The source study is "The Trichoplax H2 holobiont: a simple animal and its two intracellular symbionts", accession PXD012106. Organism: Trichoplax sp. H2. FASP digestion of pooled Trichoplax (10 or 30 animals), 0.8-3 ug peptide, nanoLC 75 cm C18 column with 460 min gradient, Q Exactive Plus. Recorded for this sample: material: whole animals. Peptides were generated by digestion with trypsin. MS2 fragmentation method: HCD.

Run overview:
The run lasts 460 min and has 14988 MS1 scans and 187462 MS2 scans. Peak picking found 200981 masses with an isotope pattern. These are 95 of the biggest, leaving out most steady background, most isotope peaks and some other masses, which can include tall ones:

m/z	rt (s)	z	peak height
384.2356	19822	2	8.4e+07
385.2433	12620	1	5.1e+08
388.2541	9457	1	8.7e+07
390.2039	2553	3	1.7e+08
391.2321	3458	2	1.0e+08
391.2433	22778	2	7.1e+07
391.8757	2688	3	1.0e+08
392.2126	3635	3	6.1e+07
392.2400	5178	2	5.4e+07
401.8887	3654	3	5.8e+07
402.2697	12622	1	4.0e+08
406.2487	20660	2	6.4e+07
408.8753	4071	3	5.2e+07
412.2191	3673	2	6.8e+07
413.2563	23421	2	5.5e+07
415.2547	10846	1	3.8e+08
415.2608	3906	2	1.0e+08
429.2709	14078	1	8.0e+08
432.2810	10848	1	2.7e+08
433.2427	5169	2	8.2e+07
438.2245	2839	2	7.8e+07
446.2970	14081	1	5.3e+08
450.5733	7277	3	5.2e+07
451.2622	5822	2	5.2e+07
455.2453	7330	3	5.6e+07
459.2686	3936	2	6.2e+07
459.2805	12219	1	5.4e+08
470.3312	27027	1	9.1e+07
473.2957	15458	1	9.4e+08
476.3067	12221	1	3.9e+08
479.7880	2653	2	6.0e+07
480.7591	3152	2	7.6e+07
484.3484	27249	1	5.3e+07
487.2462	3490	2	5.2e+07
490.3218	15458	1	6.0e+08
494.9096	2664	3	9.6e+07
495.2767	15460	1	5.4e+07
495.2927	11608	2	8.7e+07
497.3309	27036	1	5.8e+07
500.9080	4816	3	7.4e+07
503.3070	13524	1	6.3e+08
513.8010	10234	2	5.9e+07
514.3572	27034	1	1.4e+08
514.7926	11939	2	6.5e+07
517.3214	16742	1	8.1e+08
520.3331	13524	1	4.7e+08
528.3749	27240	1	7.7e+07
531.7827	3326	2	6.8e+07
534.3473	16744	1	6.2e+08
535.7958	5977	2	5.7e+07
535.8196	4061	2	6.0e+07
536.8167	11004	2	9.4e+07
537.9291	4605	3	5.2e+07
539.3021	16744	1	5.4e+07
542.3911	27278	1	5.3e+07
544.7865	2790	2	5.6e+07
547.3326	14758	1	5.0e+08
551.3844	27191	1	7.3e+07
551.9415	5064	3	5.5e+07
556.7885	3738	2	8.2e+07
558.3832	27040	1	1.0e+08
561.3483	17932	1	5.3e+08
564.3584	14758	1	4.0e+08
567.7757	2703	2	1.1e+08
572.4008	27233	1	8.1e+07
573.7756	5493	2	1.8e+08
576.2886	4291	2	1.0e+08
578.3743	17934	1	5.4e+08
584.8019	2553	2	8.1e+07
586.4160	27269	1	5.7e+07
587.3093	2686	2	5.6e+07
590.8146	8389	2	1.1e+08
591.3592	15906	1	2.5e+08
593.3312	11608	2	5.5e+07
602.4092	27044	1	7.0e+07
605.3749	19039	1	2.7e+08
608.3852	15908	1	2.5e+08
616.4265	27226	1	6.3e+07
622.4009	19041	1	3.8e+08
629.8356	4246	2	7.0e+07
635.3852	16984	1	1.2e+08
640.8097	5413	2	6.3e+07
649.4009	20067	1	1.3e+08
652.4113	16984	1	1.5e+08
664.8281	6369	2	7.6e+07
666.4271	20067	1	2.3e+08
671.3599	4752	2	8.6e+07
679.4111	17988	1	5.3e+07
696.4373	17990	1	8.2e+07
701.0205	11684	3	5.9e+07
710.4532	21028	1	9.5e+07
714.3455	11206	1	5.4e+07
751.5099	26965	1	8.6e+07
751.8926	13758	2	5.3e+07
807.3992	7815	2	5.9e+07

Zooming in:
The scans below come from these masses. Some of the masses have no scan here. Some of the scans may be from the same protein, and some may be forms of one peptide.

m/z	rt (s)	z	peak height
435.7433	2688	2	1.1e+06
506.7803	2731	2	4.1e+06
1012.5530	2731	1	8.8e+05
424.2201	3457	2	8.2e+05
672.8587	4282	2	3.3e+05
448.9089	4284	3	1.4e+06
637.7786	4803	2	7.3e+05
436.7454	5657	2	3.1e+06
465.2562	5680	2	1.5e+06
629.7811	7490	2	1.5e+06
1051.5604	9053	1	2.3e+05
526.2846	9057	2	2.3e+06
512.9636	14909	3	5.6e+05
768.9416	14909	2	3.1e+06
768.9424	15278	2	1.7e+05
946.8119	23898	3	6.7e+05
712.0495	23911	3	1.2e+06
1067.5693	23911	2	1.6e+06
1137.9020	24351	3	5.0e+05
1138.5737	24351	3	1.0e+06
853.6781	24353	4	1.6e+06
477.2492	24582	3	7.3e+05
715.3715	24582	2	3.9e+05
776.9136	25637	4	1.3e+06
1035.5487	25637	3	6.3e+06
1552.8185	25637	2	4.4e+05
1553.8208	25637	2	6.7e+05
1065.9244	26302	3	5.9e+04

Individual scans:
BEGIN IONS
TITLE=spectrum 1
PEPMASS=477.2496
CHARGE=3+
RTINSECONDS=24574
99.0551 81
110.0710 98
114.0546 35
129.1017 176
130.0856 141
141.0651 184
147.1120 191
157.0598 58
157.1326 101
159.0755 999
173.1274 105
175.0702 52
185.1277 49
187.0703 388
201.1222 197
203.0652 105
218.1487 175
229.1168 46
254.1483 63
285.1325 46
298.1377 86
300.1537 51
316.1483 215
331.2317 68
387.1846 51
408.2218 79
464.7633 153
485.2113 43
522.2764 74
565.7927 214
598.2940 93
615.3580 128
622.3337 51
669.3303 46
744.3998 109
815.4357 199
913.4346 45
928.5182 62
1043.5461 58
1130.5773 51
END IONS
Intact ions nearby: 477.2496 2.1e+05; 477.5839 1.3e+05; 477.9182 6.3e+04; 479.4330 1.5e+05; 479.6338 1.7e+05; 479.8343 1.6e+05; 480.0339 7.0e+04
Labelled peaks:
* 110.0710 = Imm-H
* 129.1017 = y1-H2O
* 130.0856 = y1-NH3
* 147.1120 = y1
* 157.1326 = internal AL-CO
* 159.0755 = a2
* 175.0702 = internal SD-CO
* 185.1277 = internal AL
* 187.0703 = b2
* 201.1222 = y2-NH3
* 203.0652 = internal SD
* 218.1487 = y2
* 229.1168 = internal DL
* 285.1325 = internal HF
* 298.1377 = internal LSD-H2O
* 300.1537 = b3
* 316.1483 = internal LSD
* 331.2317 = y3
* 387.1846 = b4
* 408.2218 = y7++
* 464.7633 = y8++
* 485.2113 = internal AEHF
* 522.2764 = y9++
* 565.7927 = y10++
* 615.3580 = y5
* 622.3337 = y11++
* 744.3998 = y6
* 815.4357 = y7
* 928.5182 = y8
* 1043.5461 = y9
* 1130.5773 = y10
Ranking: {"DALSDLAEHFLAK": 0.99}
Source protein: T-complex protein 1 subunit delta (TRIADDRAFT_63418, B3SAB2, Trichoplax adhaerens)

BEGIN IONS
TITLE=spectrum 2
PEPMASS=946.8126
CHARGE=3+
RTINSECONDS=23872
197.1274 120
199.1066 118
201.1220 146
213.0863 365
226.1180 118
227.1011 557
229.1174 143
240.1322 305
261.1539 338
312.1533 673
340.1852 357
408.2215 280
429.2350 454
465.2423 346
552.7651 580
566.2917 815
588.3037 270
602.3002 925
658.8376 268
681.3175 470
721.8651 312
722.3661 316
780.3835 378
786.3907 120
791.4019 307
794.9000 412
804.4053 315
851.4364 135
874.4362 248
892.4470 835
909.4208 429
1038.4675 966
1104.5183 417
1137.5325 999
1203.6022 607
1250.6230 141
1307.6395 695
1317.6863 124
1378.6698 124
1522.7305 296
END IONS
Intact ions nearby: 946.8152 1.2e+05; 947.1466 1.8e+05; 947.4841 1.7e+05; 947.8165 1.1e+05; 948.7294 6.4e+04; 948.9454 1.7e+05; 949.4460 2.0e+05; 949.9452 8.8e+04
Labelled peaks:
* 199.1066 = internal TP
* 201.1220 = internal VE-CO
* 213.0863 = internal PD
* 229.1174 = internal VE
* 240.1322 = b3
* 261.1539 = y2
* 312.1533 = internal PDV
* 408.2215 = y3
* 465.2423 = y4
* 552.7651 = b11++
* 566.2917 = y5
* 602.3002 = b12++
* 658.8376 = b13++
* 681.3175 = y6
* 721.8651 = b15-H2O++
* 722.3661 = b15-H2O++ isotope
* 780.3835 = y7
* 791.4019 = b8
* 794.9000 = b17++
* 851.4364 = b18++
* 874.4362 = b9-H2O
* 892.4470 = b9
* 909.4208 = y8
* 1038.4675 = y9
* 1104.5183 = b11
* 1137.5325 = y10
* 1203.6022 = b12
* 1250.6230 = y11
* 1307.6395 = y12
* 1378.6698 = y13
* 1522.7305 = y15
Ranking: {"PAASVDHLTPDVLGSAGLVEEVDTGFNK": 0.99}
Source protein: T-complex protein 1 subunit delta (TRIADDRAFT_63418, B3SAB2, Trichoplax adhaerens)

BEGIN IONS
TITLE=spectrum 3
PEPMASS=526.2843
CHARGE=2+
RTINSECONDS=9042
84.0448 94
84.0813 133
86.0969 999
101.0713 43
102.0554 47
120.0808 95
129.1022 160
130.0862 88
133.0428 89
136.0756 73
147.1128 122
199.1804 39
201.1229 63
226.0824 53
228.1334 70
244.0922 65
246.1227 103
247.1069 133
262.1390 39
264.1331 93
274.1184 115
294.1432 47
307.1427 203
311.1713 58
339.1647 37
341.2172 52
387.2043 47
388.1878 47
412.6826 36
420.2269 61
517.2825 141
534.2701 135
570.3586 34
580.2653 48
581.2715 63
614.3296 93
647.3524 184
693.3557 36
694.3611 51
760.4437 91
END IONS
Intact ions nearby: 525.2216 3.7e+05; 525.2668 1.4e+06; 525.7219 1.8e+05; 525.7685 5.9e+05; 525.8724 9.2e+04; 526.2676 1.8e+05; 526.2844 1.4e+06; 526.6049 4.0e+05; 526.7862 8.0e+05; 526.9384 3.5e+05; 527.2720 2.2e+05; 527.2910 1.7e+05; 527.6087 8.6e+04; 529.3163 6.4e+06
Labelled peaks:
* 84.0448 = Imm-Q-NH3
* 84.0813 = Imm-K-NH3
* 86.0969 = Imm-L/I
* 101.0713 = a1
* 129.1022 = y1-H2O
* 130.0862 = y1-NH3
* 133.0428 = Imm-C(cam)
* 136.0756 = Imm-Y
* 147.1128 = y1
* 228.1334 = internal LN
* 264.1331 = a2
* 274.1184 = b2-H2O
* 307.1427 = y2
* 341.2172 = internal ILN
* 387.2043 = b3-H2O
* 388.1878 = b3-NH3
* 420.2269 = y3
* 517.2825 = precursor-H2O++
* 534.2701 = y4
* 614.3296 = b5-H2O
* 647.3524 = y5
* 760.4437 = y6
Ranking: {"QYILNLC[Carbamidomethyl]K": 0.99}
Source protein: T-complex protein 1 subunit delta (TRIADDRAFT_63418, B3SAB2, Trichoplax adhaerens)

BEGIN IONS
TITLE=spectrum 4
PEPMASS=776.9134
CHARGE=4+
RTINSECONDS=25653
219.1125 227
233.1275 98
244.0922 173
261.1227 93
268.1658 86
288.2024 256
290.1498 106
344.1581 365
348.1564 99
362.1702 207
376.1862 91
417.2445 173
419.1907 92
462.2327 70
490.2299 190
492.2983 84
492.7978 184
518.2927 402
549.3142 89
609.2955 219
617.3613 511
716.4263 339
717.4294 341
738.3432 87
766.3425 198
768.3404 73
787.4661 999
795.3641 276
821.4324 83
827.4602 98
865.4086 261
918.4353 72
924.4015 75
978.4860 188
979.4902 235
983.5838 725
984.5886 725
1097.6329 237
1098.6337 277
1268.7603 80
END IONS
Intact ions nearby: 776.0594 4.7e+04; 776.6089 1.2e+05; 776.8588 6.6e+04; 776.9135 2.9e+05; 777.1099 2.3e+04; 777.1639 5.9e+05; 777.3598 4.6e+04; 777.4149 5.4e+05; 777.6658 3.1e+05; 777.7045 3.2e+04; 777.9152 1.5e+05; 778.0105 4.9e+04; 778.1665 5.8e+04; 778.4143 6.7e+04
Labelled peaks:
* 219.1125 = b2
* 233.1275 = internal PY-CO
* 244.0922 = internal EN
* 261.1227 = internal PY
* 268.1658 = internal PVA
* 288.2024 = y2
* 290.1498 = b3
* 344.1581 = internal PYT-H2O
* 348.1564 = internal FAE
* 362.1702 = internal PYT
* 376.1862 = internal FEV
* 417.2445 = y3
* 419.1907 = b4
* 462.2327 = a5
* 490.2299 = b5
* 492.2983 = y9++
* 518.2927 = y4
* 549.3142 = y10++
* 617.3613 = y5
* 716.4263 = y6
* 738.3432 = a7
* 766.3425 = b7
* 787.4661 = y7
* 865.4086 = b8
* 978.4860 = b9
* 983.5838 = y9
* 984.5886 = y9 isotope
* 1097.6329 = y10
* 1098.6337 = y10 isotope
Ranking: {"AFAEAFEVIPYTLAENAGLNPVAVVTELR": 0.99}
Source protein: T-complex protein 1 subunit delta (TRIADDRAFT_63418, B3SAB2, Trichoplax adhaerens)

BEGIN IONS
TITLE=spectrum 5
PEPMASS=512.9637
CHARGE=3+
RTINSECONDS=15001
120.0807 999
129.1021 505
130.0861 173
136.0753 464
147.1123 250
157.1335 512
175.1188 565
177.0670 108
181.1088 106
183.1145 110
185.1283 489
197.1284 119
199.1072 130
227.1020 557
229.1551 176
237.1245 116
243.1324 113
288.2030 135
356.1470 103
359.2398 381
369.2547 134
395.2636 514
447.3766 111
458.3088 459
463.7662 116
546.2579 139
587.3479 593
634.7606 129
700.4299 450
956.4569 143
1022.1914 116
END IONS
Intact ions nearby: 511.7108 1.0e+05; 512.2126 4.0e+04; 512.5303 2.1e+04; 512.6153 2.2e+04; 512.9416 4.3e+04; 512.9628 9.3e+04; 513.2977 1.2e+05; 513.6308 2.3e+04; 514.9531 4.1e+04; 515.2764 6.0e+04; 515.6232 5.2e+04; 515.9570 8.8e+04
Labelled peaks:
* 157.1335 = a2
* 175.1188 = y1
* 185.1283 = b2
* 199.1072 = internal PE-CO
* 227.1020 = internal PE
* 243.1324 = internal EI
* 288.2030 = y2
* 359.2398 = y3
* 458.3088 = y4
* 463.7662 = y8++
* 587.3479 = y5
* 700.4299 = y6
Ranking: {"ALIAGGGAPEIEVALR": 0.99}
Source protein: T-complex protein 1 subunit delta (TRIADDRAFT_63418, B3SAB2, Trichoplax adhaerens)

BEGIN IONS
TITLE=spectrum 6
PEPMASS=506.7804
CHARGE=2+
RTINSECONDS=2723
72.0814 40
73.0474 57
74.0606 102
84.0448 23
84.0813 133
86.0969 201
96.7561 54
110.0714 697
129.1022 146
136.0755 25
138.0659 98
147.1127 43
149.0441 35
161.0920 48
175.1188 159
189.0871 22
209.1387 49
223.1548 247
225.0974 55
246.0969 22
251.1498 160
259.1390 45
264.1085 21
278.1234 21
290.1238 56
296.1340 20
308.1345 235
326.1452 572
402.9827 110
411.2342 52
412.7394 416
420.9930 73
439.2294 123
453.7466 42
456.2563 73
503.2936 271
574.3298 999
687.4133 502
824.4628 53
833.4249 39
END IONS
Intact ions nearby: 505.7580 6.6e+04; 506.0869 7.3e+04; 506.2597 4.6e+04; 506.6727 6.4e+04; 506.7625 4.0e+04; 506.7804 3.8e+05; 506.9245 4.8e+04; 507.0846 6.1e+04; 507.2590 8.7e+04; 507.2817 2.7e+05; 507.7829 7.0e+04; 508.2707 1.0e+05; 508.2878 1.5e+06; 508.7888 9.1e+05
Labelled peaks:
* 74.0606 = a1
* 86.0969 = Imm-L/I
* 110.0714 = Imm-H
* 161.0920 = a2
* 175.1188 = y1
* 189.0871 = b2
* 223.1548 = internal HI-CO
* 225.0974 = internal SH
* 251.1498 = internal HI
* 259.1390 = y2-NH3
* 308.1345 = b3-H2O
* 326.1452 = b3
* 411.2342 = a4
* 412.7394 = y8++
* 439.2294 = b4
* 456.2563 = y9++
* 503.2936 = y5
* 574.3298 = y6
* 687.4133 = y7
Ranking: {"TSHIAGGITR": 0.99}
Source protein: T-complex protein 1 subunit delta (TRIADDRAFT_63418, B3SAB2, Trichoplax adhaerens)

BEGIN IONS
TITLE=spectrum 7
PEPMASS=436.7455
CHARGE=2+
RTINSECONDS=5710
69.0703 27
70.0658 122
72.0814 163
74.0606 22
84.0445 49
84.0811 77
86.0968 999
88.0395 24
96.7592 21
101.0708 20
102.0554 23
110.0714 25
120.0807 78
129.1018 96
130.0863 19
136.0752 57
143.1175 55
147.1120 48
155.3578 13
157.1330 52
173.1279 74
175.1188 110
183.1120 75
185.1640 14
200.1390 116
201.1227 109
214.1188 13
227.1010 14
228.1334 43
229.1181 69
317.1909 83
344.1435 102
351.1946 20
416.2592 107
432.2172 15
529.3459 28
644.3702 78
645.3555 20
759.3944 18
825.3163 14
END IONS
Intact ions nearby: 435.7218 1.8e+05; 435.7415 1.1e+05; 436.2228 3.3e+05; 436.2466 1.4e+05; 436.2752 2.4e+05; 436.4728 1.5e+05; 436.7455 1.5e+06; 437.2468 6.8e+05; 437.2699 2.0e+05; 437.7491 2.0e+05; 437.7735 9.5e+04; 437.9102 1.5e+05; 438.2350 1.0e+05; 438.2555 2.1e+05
Labelled peaks:
* 72.0814 = Imm-V
* 86.0968 = Imm-L/I
* 88.0395 = Imm-D
* 175.1188 = y1
* 201.1227 = a2
* 229.1181 = b2
* 317.1909 = y3
* 344.1435 = b3
* 416.2592 = y4
* 529.3459 = y5
* 644.3702 = y6
* 759.3944 = y7
Ranking: {"IDDLVAAR": 0.99}
Source protein: T-complex protein 1 subunit delta (TRIADDRAFT_63418, B3SAB2, Trichoplax adhaerens)

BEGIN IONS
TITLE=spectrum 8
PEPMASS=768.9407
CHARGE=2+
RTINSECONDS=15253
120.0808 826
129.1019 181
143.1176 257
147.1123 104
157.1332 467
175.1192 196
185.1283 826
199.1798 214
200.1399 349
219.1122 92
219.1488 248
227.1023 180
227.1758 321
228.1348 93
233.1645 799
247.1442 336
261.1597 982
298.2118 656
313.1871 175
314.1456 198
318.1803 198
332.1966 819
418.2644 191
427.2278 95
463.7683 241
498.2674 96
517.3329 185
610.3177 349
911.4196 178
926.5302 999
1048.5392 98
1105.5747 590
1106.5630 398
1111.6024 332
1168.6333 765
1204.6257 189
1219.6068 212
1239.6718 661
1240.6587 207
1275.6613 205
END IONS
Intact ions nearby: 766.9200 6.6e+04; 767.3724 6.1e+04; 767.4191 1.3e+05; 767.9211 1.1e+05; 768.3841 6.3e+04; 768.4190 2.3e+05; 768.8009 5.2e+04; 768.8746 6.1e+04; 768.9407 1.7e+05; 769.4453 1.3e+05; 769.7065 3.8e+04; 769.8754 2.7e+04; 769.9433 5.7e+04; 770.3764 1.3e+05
The same neutral mass as scan 5, in a different charge state, but 4 min later. Recurring here: scan 5's b2, y1 and y8++.
Labelled peaks:
* 157.1332 = a2
* 175.1192 = y1
* 185.1283 = b2
* 298.2118 = b3
* 463.7683 = y8++
* 926.5302 = y8
* 1111.6024 = y11
* 1168.6333 = y12
* 1239.6718 = y13
Ranking: {"ALIAGGGAPEIEVALR": 0.90}
Source protein: T-complex protein 1 subunit delta (TRIADDRAFT_63418, B3SAB2, Trichoplax adhaerens)
Looks chimeric with: IFAVGSEDSIVTGLK (2+, m/z 768.42): y1 147.1123, b2 261.1597, b3 332.1966, y4 418.2644, y5 517.3329, y11 1105.5747

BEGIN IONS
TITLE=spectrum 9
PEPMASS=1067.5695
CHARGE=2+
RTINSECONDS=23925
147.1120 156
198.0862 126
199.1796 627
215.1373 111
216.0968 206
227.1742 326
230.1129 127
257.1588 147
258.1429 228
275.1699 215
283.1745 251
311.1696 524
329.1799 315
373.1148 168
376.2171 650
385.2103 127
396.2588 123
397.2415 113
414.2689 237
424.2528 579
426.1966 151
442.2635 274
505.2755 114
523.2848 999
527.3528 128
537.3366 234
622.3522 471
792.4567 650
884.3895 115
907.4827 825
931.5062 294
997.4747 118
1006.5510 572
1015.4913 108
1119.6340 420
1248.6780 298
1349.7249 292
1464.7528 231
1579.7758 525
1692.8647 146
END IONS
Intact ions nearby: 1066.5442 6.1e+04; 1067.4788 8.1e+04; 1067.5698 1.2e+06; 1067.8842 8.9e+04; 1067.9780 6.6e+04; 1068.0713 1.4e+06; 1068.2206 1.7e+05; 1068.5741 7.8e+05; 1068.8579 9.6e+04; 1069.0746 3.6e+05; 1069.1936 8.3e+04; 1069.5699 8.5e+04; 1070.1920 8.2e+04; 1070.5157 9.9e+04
Labelled peaks:
* 147.1120 = y1
* 198.0862 = internal GGT-H2O
* 199.1796 = a2
* 215.1373 = internal TI
* 216.0968 = internal GGT
* 227.1742 = b2
* 230.1129 = internal TQ
* 257.1588 = y2-H2O
* 258.1429 = y2-NH3
* 275.1699 = y2
* 329.1799 = internal LGGT
* 376.2171 = y3
* 414.2689 = a5
* 424.2528 = b5-H2O
* 442.2635 = b5
* 505.2755 = y4-H2O
* 523.2848 = y4
* 537.3366 = b6-H2O
* 622.3522 = y5
* 792.4567 = y7
* 907.4827 = y8
* 997.4747 = b10-H2O
* 1006.5510 = y9
* 1015.4913 = b10
* 1119.6340 = y10
* 1248.6780 = y11
* 1349.7249 = y12
* 1464.7528 = y13
* 1579.7758 = y14
* 1692.8647 = y15
Ranking: {"LLGGTIDDTELVDGLVFTQK": 0.99}
Source protein: T-complex protein 1 subunit delta (TRIADDRAFT_63418, B3SAB2, Trichoplax adhaerens)

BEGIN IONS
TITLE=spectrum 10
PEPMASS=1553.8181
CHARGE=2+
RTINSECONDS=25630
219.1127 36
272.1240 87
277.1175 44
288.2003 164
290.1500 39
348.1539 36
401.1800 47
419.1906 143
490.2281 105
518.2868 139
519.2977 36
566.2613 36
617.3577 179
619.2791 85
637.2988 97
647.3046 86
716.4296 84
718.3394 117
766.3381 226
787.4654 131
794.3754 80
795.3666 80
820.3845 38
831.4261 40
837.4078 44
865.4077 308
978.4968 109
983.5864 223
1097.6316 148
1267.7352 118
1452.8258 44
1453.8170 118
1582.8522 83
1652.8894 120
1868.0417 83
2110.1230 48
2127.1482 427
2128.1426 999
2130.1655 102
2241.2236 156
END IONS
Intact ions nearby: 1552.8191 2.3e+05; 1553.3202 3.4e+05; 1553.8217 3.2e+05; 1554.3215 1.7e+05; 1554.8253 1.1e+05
Labelled peaks:
* 219.1127 = b2
* 272.1240 = internal AEA
* 277.1175 = internal FE
* 288.2003 = y2
* 290.1500 = b3
* 348.1539 = internal FAE
* 401.1800 = b4-H2O
* 419.1906 = b4
* 490.2281 = b5
* 518.2868 = y4
* 617.3577 = y5
* 619.2791 = b6-H2O
* 637.2988 = b6
* 716.4296 = y6
* 766.3381 = b7
* 787.4654 = y7
* 837.4078 = a8
* 865.4077 = b8
* 978.4968 = b9
* 983.5864 = y9
* 1097.6316 = y10
* 1267.7352 = y12
* 1452.8258 = y14
* 1453.8170 = y14 isotope
* 1652.8894 = y16
* 2110.1230 = y20-NH3
* 2127.1482 = y20
* 2128.1426 = y20 isotope
Ranking: {"AFAEAFEVIPYTLAENAGLNPVAVVTELR via the M+2 peak": 0.95}
Source protein: T-complex protein 1 subunit delta (TRIADDRAFT_63418, B3SAB2, Trichoplax adhaerens)

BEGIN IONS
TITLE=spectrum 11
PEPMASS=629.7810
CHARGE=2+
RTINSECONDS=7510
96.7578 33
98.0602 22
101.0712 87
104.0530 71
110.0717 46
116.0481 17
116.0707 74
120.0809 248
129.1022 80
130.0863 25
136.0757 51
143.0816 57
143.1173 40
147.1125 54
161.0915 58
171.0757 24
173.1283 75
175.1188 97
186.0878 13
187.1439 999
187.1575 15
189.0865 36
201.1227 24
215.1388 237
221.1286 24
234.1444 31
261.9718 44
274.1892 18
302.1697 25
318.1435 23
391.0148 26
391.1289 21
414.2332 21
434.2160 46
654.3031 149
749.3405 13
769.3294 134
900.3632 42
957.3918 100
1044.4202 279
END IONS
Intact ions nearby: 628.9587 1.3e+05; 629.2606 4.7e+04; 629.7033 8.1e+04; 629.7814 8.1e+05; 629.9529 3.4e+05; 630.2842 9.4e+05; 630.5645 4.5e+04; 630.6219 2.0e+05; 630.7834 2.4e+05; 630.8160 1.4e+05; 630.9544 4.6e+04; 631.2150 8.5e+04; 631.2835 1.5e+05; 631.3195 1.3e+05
Labelled peaks:
* 104.0530 = Imm-M
* 136.0757 = Imm-Y
* 173.1283 = internal LS-CO
* 175.1188 = y1
* 187.1439 = a2
* 201.1227 = internal LS
* 215.1388 = b2
* 274.1892 = y2
* 302.1697 = b3
* 391.1289 = internal SGMD
* 434.2160 = y3
* 654.3031 = y5
* 769.3294 = y6
* 900.3632 = y7
* 957.3918 = y8
* 1044.4202 = y9
Ranking: {"TLSGMDGYC[Carbamidomethyl]VR": 0.99}
Source protein: T-complex protein 1 subunit delta (TRIADDRAFT_63418, B3SAB2, Trichoplax adhaerens)

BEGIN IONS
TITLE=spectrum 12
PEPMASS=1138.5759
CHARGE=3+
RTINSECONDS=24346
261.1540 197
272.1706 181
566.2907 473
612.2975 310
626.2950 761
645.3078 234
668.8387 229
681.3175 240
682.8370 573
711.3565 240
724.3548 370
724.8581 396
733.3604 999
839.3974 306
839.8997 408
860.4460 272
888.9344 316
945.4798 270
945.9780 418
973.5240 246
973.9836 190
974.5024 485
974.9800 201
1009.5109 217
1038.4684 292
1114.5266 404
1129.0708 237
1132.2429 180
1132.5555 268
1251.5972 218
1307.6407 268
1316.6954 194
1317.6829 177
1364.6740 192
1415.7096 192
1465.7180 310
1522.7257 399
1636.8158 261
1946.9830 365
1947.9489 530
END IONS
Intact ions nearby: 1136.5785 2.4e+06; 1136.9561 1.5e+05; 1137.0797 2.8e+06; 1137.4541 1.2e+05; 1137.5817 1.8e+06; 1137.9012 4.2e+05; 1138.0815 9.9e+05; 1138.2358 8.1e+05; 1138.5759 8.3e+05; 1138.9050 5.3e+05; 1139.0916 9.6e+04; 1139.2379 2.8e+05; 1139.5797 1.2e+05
Labelled peaks:
* 261.1540 = y2
* 566.2907 = y5
* 626.2950 = b12++
* 681.3175 = y6
* 682.8370 = b13++
* 724.3548 = b7-H2O
* 733.3604 = b14++
* 839.3974 = b16++
* 839.8997 = b16++ isotope
* 888.9344 = b17++
* 945.4798 = b18++
* 945.9780 = b18++ isotope
* 973.9836 = b19++
* 1038.4684 = y9
* 1114.5266 = b11
* 1129.0708 = b23-H2O++
* 1307.6407 = y12
* 1364.6740 = b13
* 1465.7180 = b14
* 1522.7257 = y15
Ranking: {"SLGC[Carbamidomethyl]RPAASVDHLTPDVLGSAGLVEEVDTGFNK via the M+2 peak": 0.90}
Source protein: T-complex protein 1 subunit delta (TRIADDRAFT_63418, B3SAB2, Trichoplax adhaerens)

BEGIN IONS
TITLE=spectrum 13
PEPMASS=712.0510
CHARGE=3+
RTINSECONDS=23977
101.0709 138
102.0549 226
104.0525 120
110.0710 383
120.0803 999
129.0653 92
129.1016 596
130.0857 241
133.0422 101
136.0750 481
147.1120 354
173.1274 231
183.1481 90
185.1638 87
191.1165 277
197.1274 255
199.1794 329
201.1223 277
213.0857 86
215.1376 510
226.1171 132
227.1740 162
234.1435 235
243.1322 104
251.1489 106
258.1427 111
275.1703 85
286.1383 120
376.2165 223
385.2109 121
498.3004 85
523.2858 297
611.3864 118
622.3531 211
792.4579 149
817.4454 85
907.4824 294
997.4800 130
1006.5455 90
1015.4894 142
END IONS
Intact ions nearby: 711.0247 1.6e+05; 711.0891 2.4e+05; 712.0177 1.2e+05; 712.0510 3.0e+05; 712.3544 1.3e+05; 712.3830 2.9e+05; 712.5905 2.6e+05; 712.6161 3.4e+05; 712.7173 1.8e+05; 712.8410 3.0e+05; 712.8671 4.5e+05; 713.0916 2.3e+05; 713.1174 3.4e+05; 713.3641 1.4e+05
Same neutral mass as scan 9, in a different charge state. The peaks in common include that scan's y1, y2, y3, y4, y5, y7, y8 and y9.
Labelled peaks:
* 101.0709 = Imm-Q
* 102.0549 = Imm-E
* 120.0803 = Imm-F
* 129.1016 = y1-H2O
* 130.0857 = y1-NH3
* 147.1120 = y1
* 197.1274 = internal TI-H2O
* 199.1794 = a2
* 215.1376 = internal TI
* 227.1740 = b2
* 243.1322 = internal EL
* 258.1427 = y2-NH3
* 275.1703 = y2
* 286.1383 = internal DGL
* 376.2165 = y3
* 523.2858 = y4
* 622.3531 = y5
* 792.4579 = y7
* 907.4824 = y8
* 997.4800 = b10-H2O
* 1006.5455 = y9
* 1015.4894 = b10
Ranking: {"LLGGTIDDTELVDGLVFTQK": 0.99}
Source protein: T-complex protein 1 subunit delta (TRIADDRAFT_63418, B3SAB2, Trichoplax adhaerens)

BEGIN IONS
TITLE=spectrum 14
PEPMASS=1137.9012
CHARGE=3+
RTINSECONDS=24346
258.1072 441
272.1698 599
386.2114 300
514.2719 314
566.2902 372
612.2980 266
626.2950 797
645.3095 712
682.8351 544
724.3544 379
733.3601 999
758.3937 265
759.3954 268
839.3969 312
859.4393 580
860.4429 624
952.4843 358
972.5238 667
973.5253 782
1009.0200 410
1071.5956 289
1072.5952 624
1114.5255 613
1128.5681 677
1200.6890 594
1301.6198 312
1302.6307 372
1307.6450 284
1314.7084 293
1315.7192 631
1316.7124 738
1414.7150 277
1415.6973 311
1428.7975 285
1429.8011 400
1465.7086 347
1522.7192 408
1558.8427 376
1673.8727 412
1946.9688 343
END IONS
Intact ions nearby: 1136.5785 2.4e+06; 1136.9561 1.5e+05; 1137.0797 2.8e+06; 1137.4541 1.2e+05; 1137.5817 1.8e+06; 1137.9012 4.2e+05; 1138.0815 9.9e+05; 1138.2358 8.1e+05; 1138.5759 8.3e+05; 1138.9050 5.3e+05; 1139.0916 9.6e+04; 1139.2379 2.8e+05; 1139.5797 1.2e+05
Against scan 2, this peptide measures about 573.27 Da heavier. Shared peaks include that scan's y5, y12 and y15. Shifted by that mass, divided by the ion's charge: that scan's b9 to 1465.7086 (b14 here), b11++ to 839.3969 (b16++ here).
Labelled peaks:
* 566.2902 = y5
* 626.2950 = b12++
* 645.3095 = y12-H2O++
* 682.8351 = b13++
* 724.3544 = b7-H2O
* 733.3601 = b14++
* 839.3969 = b16++
* 859.4393 = y17-NH3++
* 1114.5255 = b11
* 1307.6450 = y12
* 1465.7086 = b14
* 1522.7192 = y15
* 1946.9688 = b19
Ranking: {"SLGC[Carbamidomethyl]RPAASVDHLTPDVLGSAGLVEEVDTGFNK": 0.90}
Source protein: T-complex protein 1 subunit delta (TRIADDRAFT_63418, B3SAB2, Trichoplax adhaerens)
Looks chimeric with: AGELTEDEIDKVITIMQNPR (2+, m/z 1136.58): b3 258.1072, y2 272.1698, y3 386.2114, y4 514.2719, y6 758.3937, y8 972.5238, y9 1071.5956, y11 1314.7084

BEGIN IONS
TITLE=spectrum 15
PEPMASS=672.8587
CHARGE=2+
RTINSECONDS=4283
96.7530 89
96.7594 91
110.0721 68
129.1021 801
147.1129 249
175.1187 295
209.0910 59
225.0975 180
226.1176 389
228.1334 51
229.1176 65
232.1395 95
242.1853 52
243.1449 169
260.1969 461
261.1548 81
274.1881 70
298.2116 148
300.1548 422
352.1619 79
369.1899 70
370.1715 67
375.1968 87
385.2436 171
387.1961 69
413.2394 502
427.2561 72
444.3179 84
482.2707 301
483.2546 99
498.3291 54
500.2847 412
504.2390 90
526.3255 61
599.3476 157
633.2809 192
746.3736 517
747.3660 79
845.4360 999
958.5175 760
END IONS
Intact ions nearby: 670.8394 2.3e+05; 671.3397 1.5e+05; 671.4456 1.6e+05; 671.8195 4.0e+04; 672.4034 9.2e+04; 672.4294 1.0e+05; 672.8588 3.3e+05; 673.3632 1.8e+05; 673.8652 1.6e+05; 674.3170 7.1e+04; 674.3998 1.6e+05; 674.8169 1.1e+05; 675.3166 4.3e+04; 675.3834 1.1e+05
Labelled peaks:
* 175.1187 = y1
* 242.1853 = internal KL
* 243.1449 = internal NK
* 369.1899 = b4-H2O
* 370.1715 = b4-NH3
* 375.1968 = y3
* 387.1961 = b4
* 482.2707 = b5-H2O
* 483.2546 = b5-NH3
* 500.2847 = b5
* 504.2390 = y4
* 599.3476 = b6
* 633.2809 = y5
* 746.3736 = y6
* 845.4360 = y7
* 958.5175 = y8
Ranking: {"GSNKLVLEEAER": 0.99}
Source protein: T-complex protein 1 subunit delta (TRIADDRAFT_63418, B3SAB2, Trichoplax adhaerens)

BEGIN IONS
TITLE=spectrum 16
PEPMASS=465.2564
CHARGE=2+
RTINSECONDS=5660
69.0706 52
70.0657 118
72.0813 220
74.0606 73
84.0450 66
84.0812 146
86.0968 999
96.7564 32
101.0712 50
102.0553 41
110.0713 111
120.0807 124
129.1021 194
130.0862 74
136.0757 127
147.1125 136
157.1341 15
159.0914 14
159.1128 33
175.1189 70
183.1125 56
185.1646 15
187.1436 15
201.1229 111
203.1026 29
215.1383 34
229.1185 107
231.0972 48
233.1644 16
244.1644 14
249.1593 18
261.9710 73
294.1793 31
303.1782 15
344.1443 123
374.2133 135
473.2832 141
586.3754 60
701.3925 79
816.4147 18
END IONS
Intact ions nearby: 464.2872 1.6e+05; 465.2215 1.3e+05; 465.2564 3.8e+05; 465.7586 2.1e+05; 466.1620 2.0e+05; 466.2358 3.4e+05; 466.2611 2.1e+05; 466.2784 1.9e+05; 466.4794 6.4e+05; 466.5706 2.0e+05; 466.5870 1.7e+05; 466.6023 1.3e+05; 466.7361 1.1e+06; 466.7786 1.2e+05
Compared with scan 7, this peptide measures about 57.02 Da heavier. The peaks in common include scan 7's b2 and b3. Moved by the same mass: scan 7's y3 to 374.2133 (y4 here), y4 to 473.2832 (y5 here), y5 to 586.3754 (y6 here), y6 to 701.3925 (y7 here), y7 to 816.4147 (y8 here).
Labelled peaks:
* 72.0813 = Imm-V
* 86.0968 = Imm-L/I
* 201.1229 = a2
* 229.1185 = b2
* 303.1782 = y3
* 344.1443 = b3
* 374.2133 = y4
* 473.2832 = y5
* 586.3754 = y6
* 701.3925 = y7
* 816.4147 = y8
Ranking: {"IDDLVAARG": 0.99}
Source protein: T-complex protein 1 subunit delta (TRIADDRAFT_63418, B3SAB2, Trichoplax adhaerens)

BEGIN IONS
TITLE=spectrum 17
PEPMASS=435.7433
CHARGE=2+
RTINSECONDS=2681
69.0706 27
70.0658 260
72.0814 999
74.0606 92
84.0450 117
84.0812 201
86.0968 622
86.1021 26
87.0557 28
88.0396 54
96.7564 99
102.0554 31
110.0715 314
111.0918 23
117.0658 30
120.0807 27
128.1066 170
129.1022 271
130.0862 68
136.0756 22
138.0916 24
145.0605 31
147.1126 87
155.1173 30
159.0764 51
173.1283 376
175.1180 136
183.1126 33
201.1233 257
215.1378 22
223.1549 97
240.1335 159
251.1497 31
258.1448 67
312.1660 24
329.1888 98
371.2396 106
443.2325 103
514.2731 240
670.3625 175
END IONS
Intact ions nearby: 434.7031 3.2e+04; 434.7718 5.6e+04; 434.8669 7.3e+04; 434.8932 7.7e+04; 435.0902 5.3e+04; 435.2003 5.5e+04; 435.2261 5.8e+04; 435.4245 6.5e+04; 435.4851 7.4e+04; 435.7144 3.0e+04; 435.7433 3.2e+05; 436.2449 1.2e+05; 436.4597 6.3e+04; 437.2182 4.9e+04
Labelled peaks:
* 70.0658 = Imm-P
* 72.0814 = Imm-V
* 74.0606 = Imm-T
* 87.0557 = Imm-N
* 159.0764 = internal TG
* 173.1283 = a2
* 175.1180 = y1
* 183.1126 = b2-H2O
* 201.1233 = b2
* 240.1335 = b3-H2O
* 258.1448 = b3
* 312.1660 = y3-NH3
* 329.1888 = y3
* 443.2325 = y4
* 514.2731 = y5
* 670.3625 = y7
Ranking: {"VTGVANPGR": 0.99}
Source protein: T-complex protein 1 subunit delta (TRIADDRAFT_63418, B3SAB2, Trichoplax adhaerens)

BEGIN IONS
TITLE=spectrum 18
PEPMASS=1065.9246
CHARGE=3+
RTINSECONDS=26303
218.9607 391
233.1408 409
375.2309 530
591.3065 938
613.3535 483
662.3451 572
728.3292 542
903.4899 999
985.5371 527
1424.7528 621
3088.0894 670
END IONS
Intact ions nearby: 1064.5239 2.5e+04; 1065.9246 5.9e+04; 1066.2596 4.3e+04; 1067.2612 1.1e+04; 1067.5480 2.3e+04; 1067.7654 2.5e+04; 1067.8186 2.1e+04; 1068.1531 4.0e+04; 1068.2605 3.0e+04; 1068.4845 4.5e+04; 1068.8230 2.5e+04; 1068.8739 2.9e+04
Labelled peaks:
* 375.2309 = y3
* 591.3065 = y5
* 613.3535 = b6
* 662.3451 = y6
* 903.4899 = y8
* 1424.7528 = b13
Ranking: {"GLITDILEENVVQPLLVSSSAIQLASETVR via the M+1 peak": 0.60}
Source protein: T-complex protein 1 subunit delta (TRIADDRAFT_63418, B3SAB2, Trichoplax adhaerens), if the peptide is right

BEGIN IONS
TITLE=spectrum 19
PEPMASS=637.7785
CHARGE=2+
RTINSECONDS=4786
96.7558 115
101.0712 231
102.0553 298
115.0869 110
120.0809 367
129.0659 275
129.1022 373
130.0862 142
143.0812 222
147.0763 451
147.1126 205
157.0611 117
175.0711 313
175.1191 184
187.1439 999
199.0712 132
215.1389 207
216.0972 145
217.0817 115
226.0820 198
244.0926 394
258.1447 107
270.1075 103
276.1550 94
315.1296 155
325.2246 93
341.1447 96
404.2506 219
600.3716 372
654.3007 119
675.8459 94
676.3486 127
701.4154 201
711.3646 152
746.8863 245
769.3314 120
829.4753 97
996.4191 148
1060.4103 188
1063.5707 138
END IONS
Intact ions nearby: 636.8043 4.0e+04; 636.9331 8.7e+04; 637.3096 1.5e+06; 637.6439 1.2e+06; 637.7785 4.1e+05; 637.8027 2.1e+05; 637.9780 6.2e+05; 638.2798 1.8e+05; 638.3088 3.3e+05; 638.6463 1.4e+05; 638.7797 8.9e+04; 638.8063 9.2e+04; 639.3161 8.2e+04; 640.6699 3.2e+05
Compared with scan 11, the neutral mass is about 16.00 Da heavier. Shared peaks include that scan's b2, y1, y5 and y6. Shifted by that mass: that scan's y9 to 1060.4103.
Labelled peaks:
* 175.1191 = y1
* 187.1439 = a2
* 215.1389 = b2
* 258.1447 = internal LSG
* 654.3007 = y5
* 769.3314 = y6
* 996.4191 = y9-CH4SO
* 1060.4103 = y9
Ranking: {"TLSGM[Oxidation]DGYC[Carbamidomethyl]VR": 0.90}
Source protein: T-complex protein 1 subunit delta (TRIADDRAFT_63418, B3SAB2, Trichoplax adhaerens)

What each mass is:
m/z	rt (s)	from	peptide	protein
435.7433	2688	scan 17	VTGVANPGR	T-complex protein 1 subunit delta (B3SAB2)
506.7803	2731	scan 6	TSHIAGGITR	T-complex protein 1 subunit delta (B3SAB2)
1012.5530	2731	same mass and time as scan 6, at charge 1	TSHIAGGITR	T-complex protein 1 subunit delta (B3SAB2)
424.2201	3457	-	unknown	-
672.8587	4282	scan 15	GSNKLVLEEAER	T-complex protein 1 subunit delta (B3SAB2)
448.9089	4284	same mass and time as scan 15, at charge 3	GSNKLVLEEAER	T-complex protein 1 subunit delta (B3SAB2)
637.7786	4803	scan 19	TLSGM[Oxidation]DGYC[Carbamidomethyl]VR	T-complex protein 1 subunit delta (B3SAB2)
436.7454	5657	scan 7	IDDLVAAR	T-complex protein 1 subunit delta (B3SAB2)
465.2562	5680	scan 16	IDDLVAARG	T-complex protein 1 subunit delta (B3SAB2)
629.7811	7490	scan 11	TLSGMDGYC[Carbamidomethyl]VR	T-complex protein 1 subunit delta (B3SAB2)
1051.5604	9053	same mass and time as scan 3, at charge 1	QYILNLC[Carbamidomethyl]K	T-complex protein 1 subunit delta (B3SAB2)
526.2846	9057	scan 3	QYILNLC[Carbamidomethyl]K	T-complex protein 1 subunit delta (B3SAB2)
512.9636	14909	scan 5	ALIAGGGAPEIEVALR	T-complex protein 1 subunit delta (B3SAB2)
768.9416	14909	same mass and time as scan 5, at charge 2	ALIAGGGAPEIEVALR	T-complex protein 1 subunit delta (B3SAB2)
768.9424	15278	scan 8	ALIAGGGAPEIEVALR	T-complex protein 1 subunit delta (B3SAB2)
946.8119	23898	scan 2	PAASVDHLTPDVLGSAGLVEEVDTGFNK	T-complex protein 1 subunit delta (B3SAB2)
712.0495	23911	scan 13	LLGGTIDDTELVDGLVFTQK	T-complex protein 1 subunit delta (B3SAB2)
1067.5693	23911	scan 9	LLGGTIDDTELVDGLVFTQK	T-complex protein 1 subunit delta (B3SAB2)
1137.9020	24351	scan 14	SLGC[Carbamidomethyl]RPAASVDHLTPDVLGSAGLVEEVDTGFNK	T-complex protein 1 subunit delta (B3SAB2)
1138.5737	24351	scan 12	SLGC[Carbamidomethyl]RPAASVDHLTPDVLGSAGLVEEVDTGFNK via the M+2 peak	T-complex protein 1 subunit delta (B3SAB2)
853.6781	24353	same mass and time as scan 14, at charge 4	SLGC[Carbamidomethyl]RPAASVDHLTPDVLGSAGLVEEVDTGFNK	T-complex protein 1 subunit delta (B3SAB2)
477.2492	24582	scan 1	DALSDLAEHFLAK	T-complex protein 1 subunit delta (B3SAB2)
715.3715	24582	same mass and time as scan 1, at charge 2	DALSDLAEHFLAK	T-complex protein 1 subunit delta (B3SAB2)
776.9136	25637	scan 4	AFAEAFEVIPYTLAENAGLNPVAVVTELR	T-complex protein 1 subunit delta (B3SAB2)
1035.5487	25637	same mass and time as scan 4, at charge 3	AFAEAFEVIPYTLAENAGLNPVAVVTELR	T-complex protein 1 subunit delta (B3SAB2)
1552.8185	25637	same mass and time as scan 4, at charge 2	AFAEAFEVIPYTLAENAGLNPVAVVTELR	T-complex protein 1 subunit delta (B3SAB2)
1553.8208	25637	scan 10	AFAEAFEVIPYTLAENAGLNPVAVVTELR via the M+2 peak	T-complex protein 1 subunit delta (B3SAB2)
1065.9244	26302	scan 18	GLITDILEENVVQPLLVSSSAIQLASETVR via the M+1 peak (uncertain)	T-complex protein 1 subunit delta (B3SAB2), if the peptide is right

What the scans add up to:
- Scans 1, 2, 3, 4, 5, 6, 7, 8, 9, 10, 11, 12, 13, 14, 15, 16, 17 and 19: 13 peptides of T-complex protein 1 subunit delta (TRIADDRAFT_63418, B3SAB2, Trichoplax adhaerens). These scans cover residues 205-234, 275-282, 301-313, 333-365, 369-377, 385-396, 413-428, 435-474 and 525-533 of its 533 residues. Scan 18 may belong here too.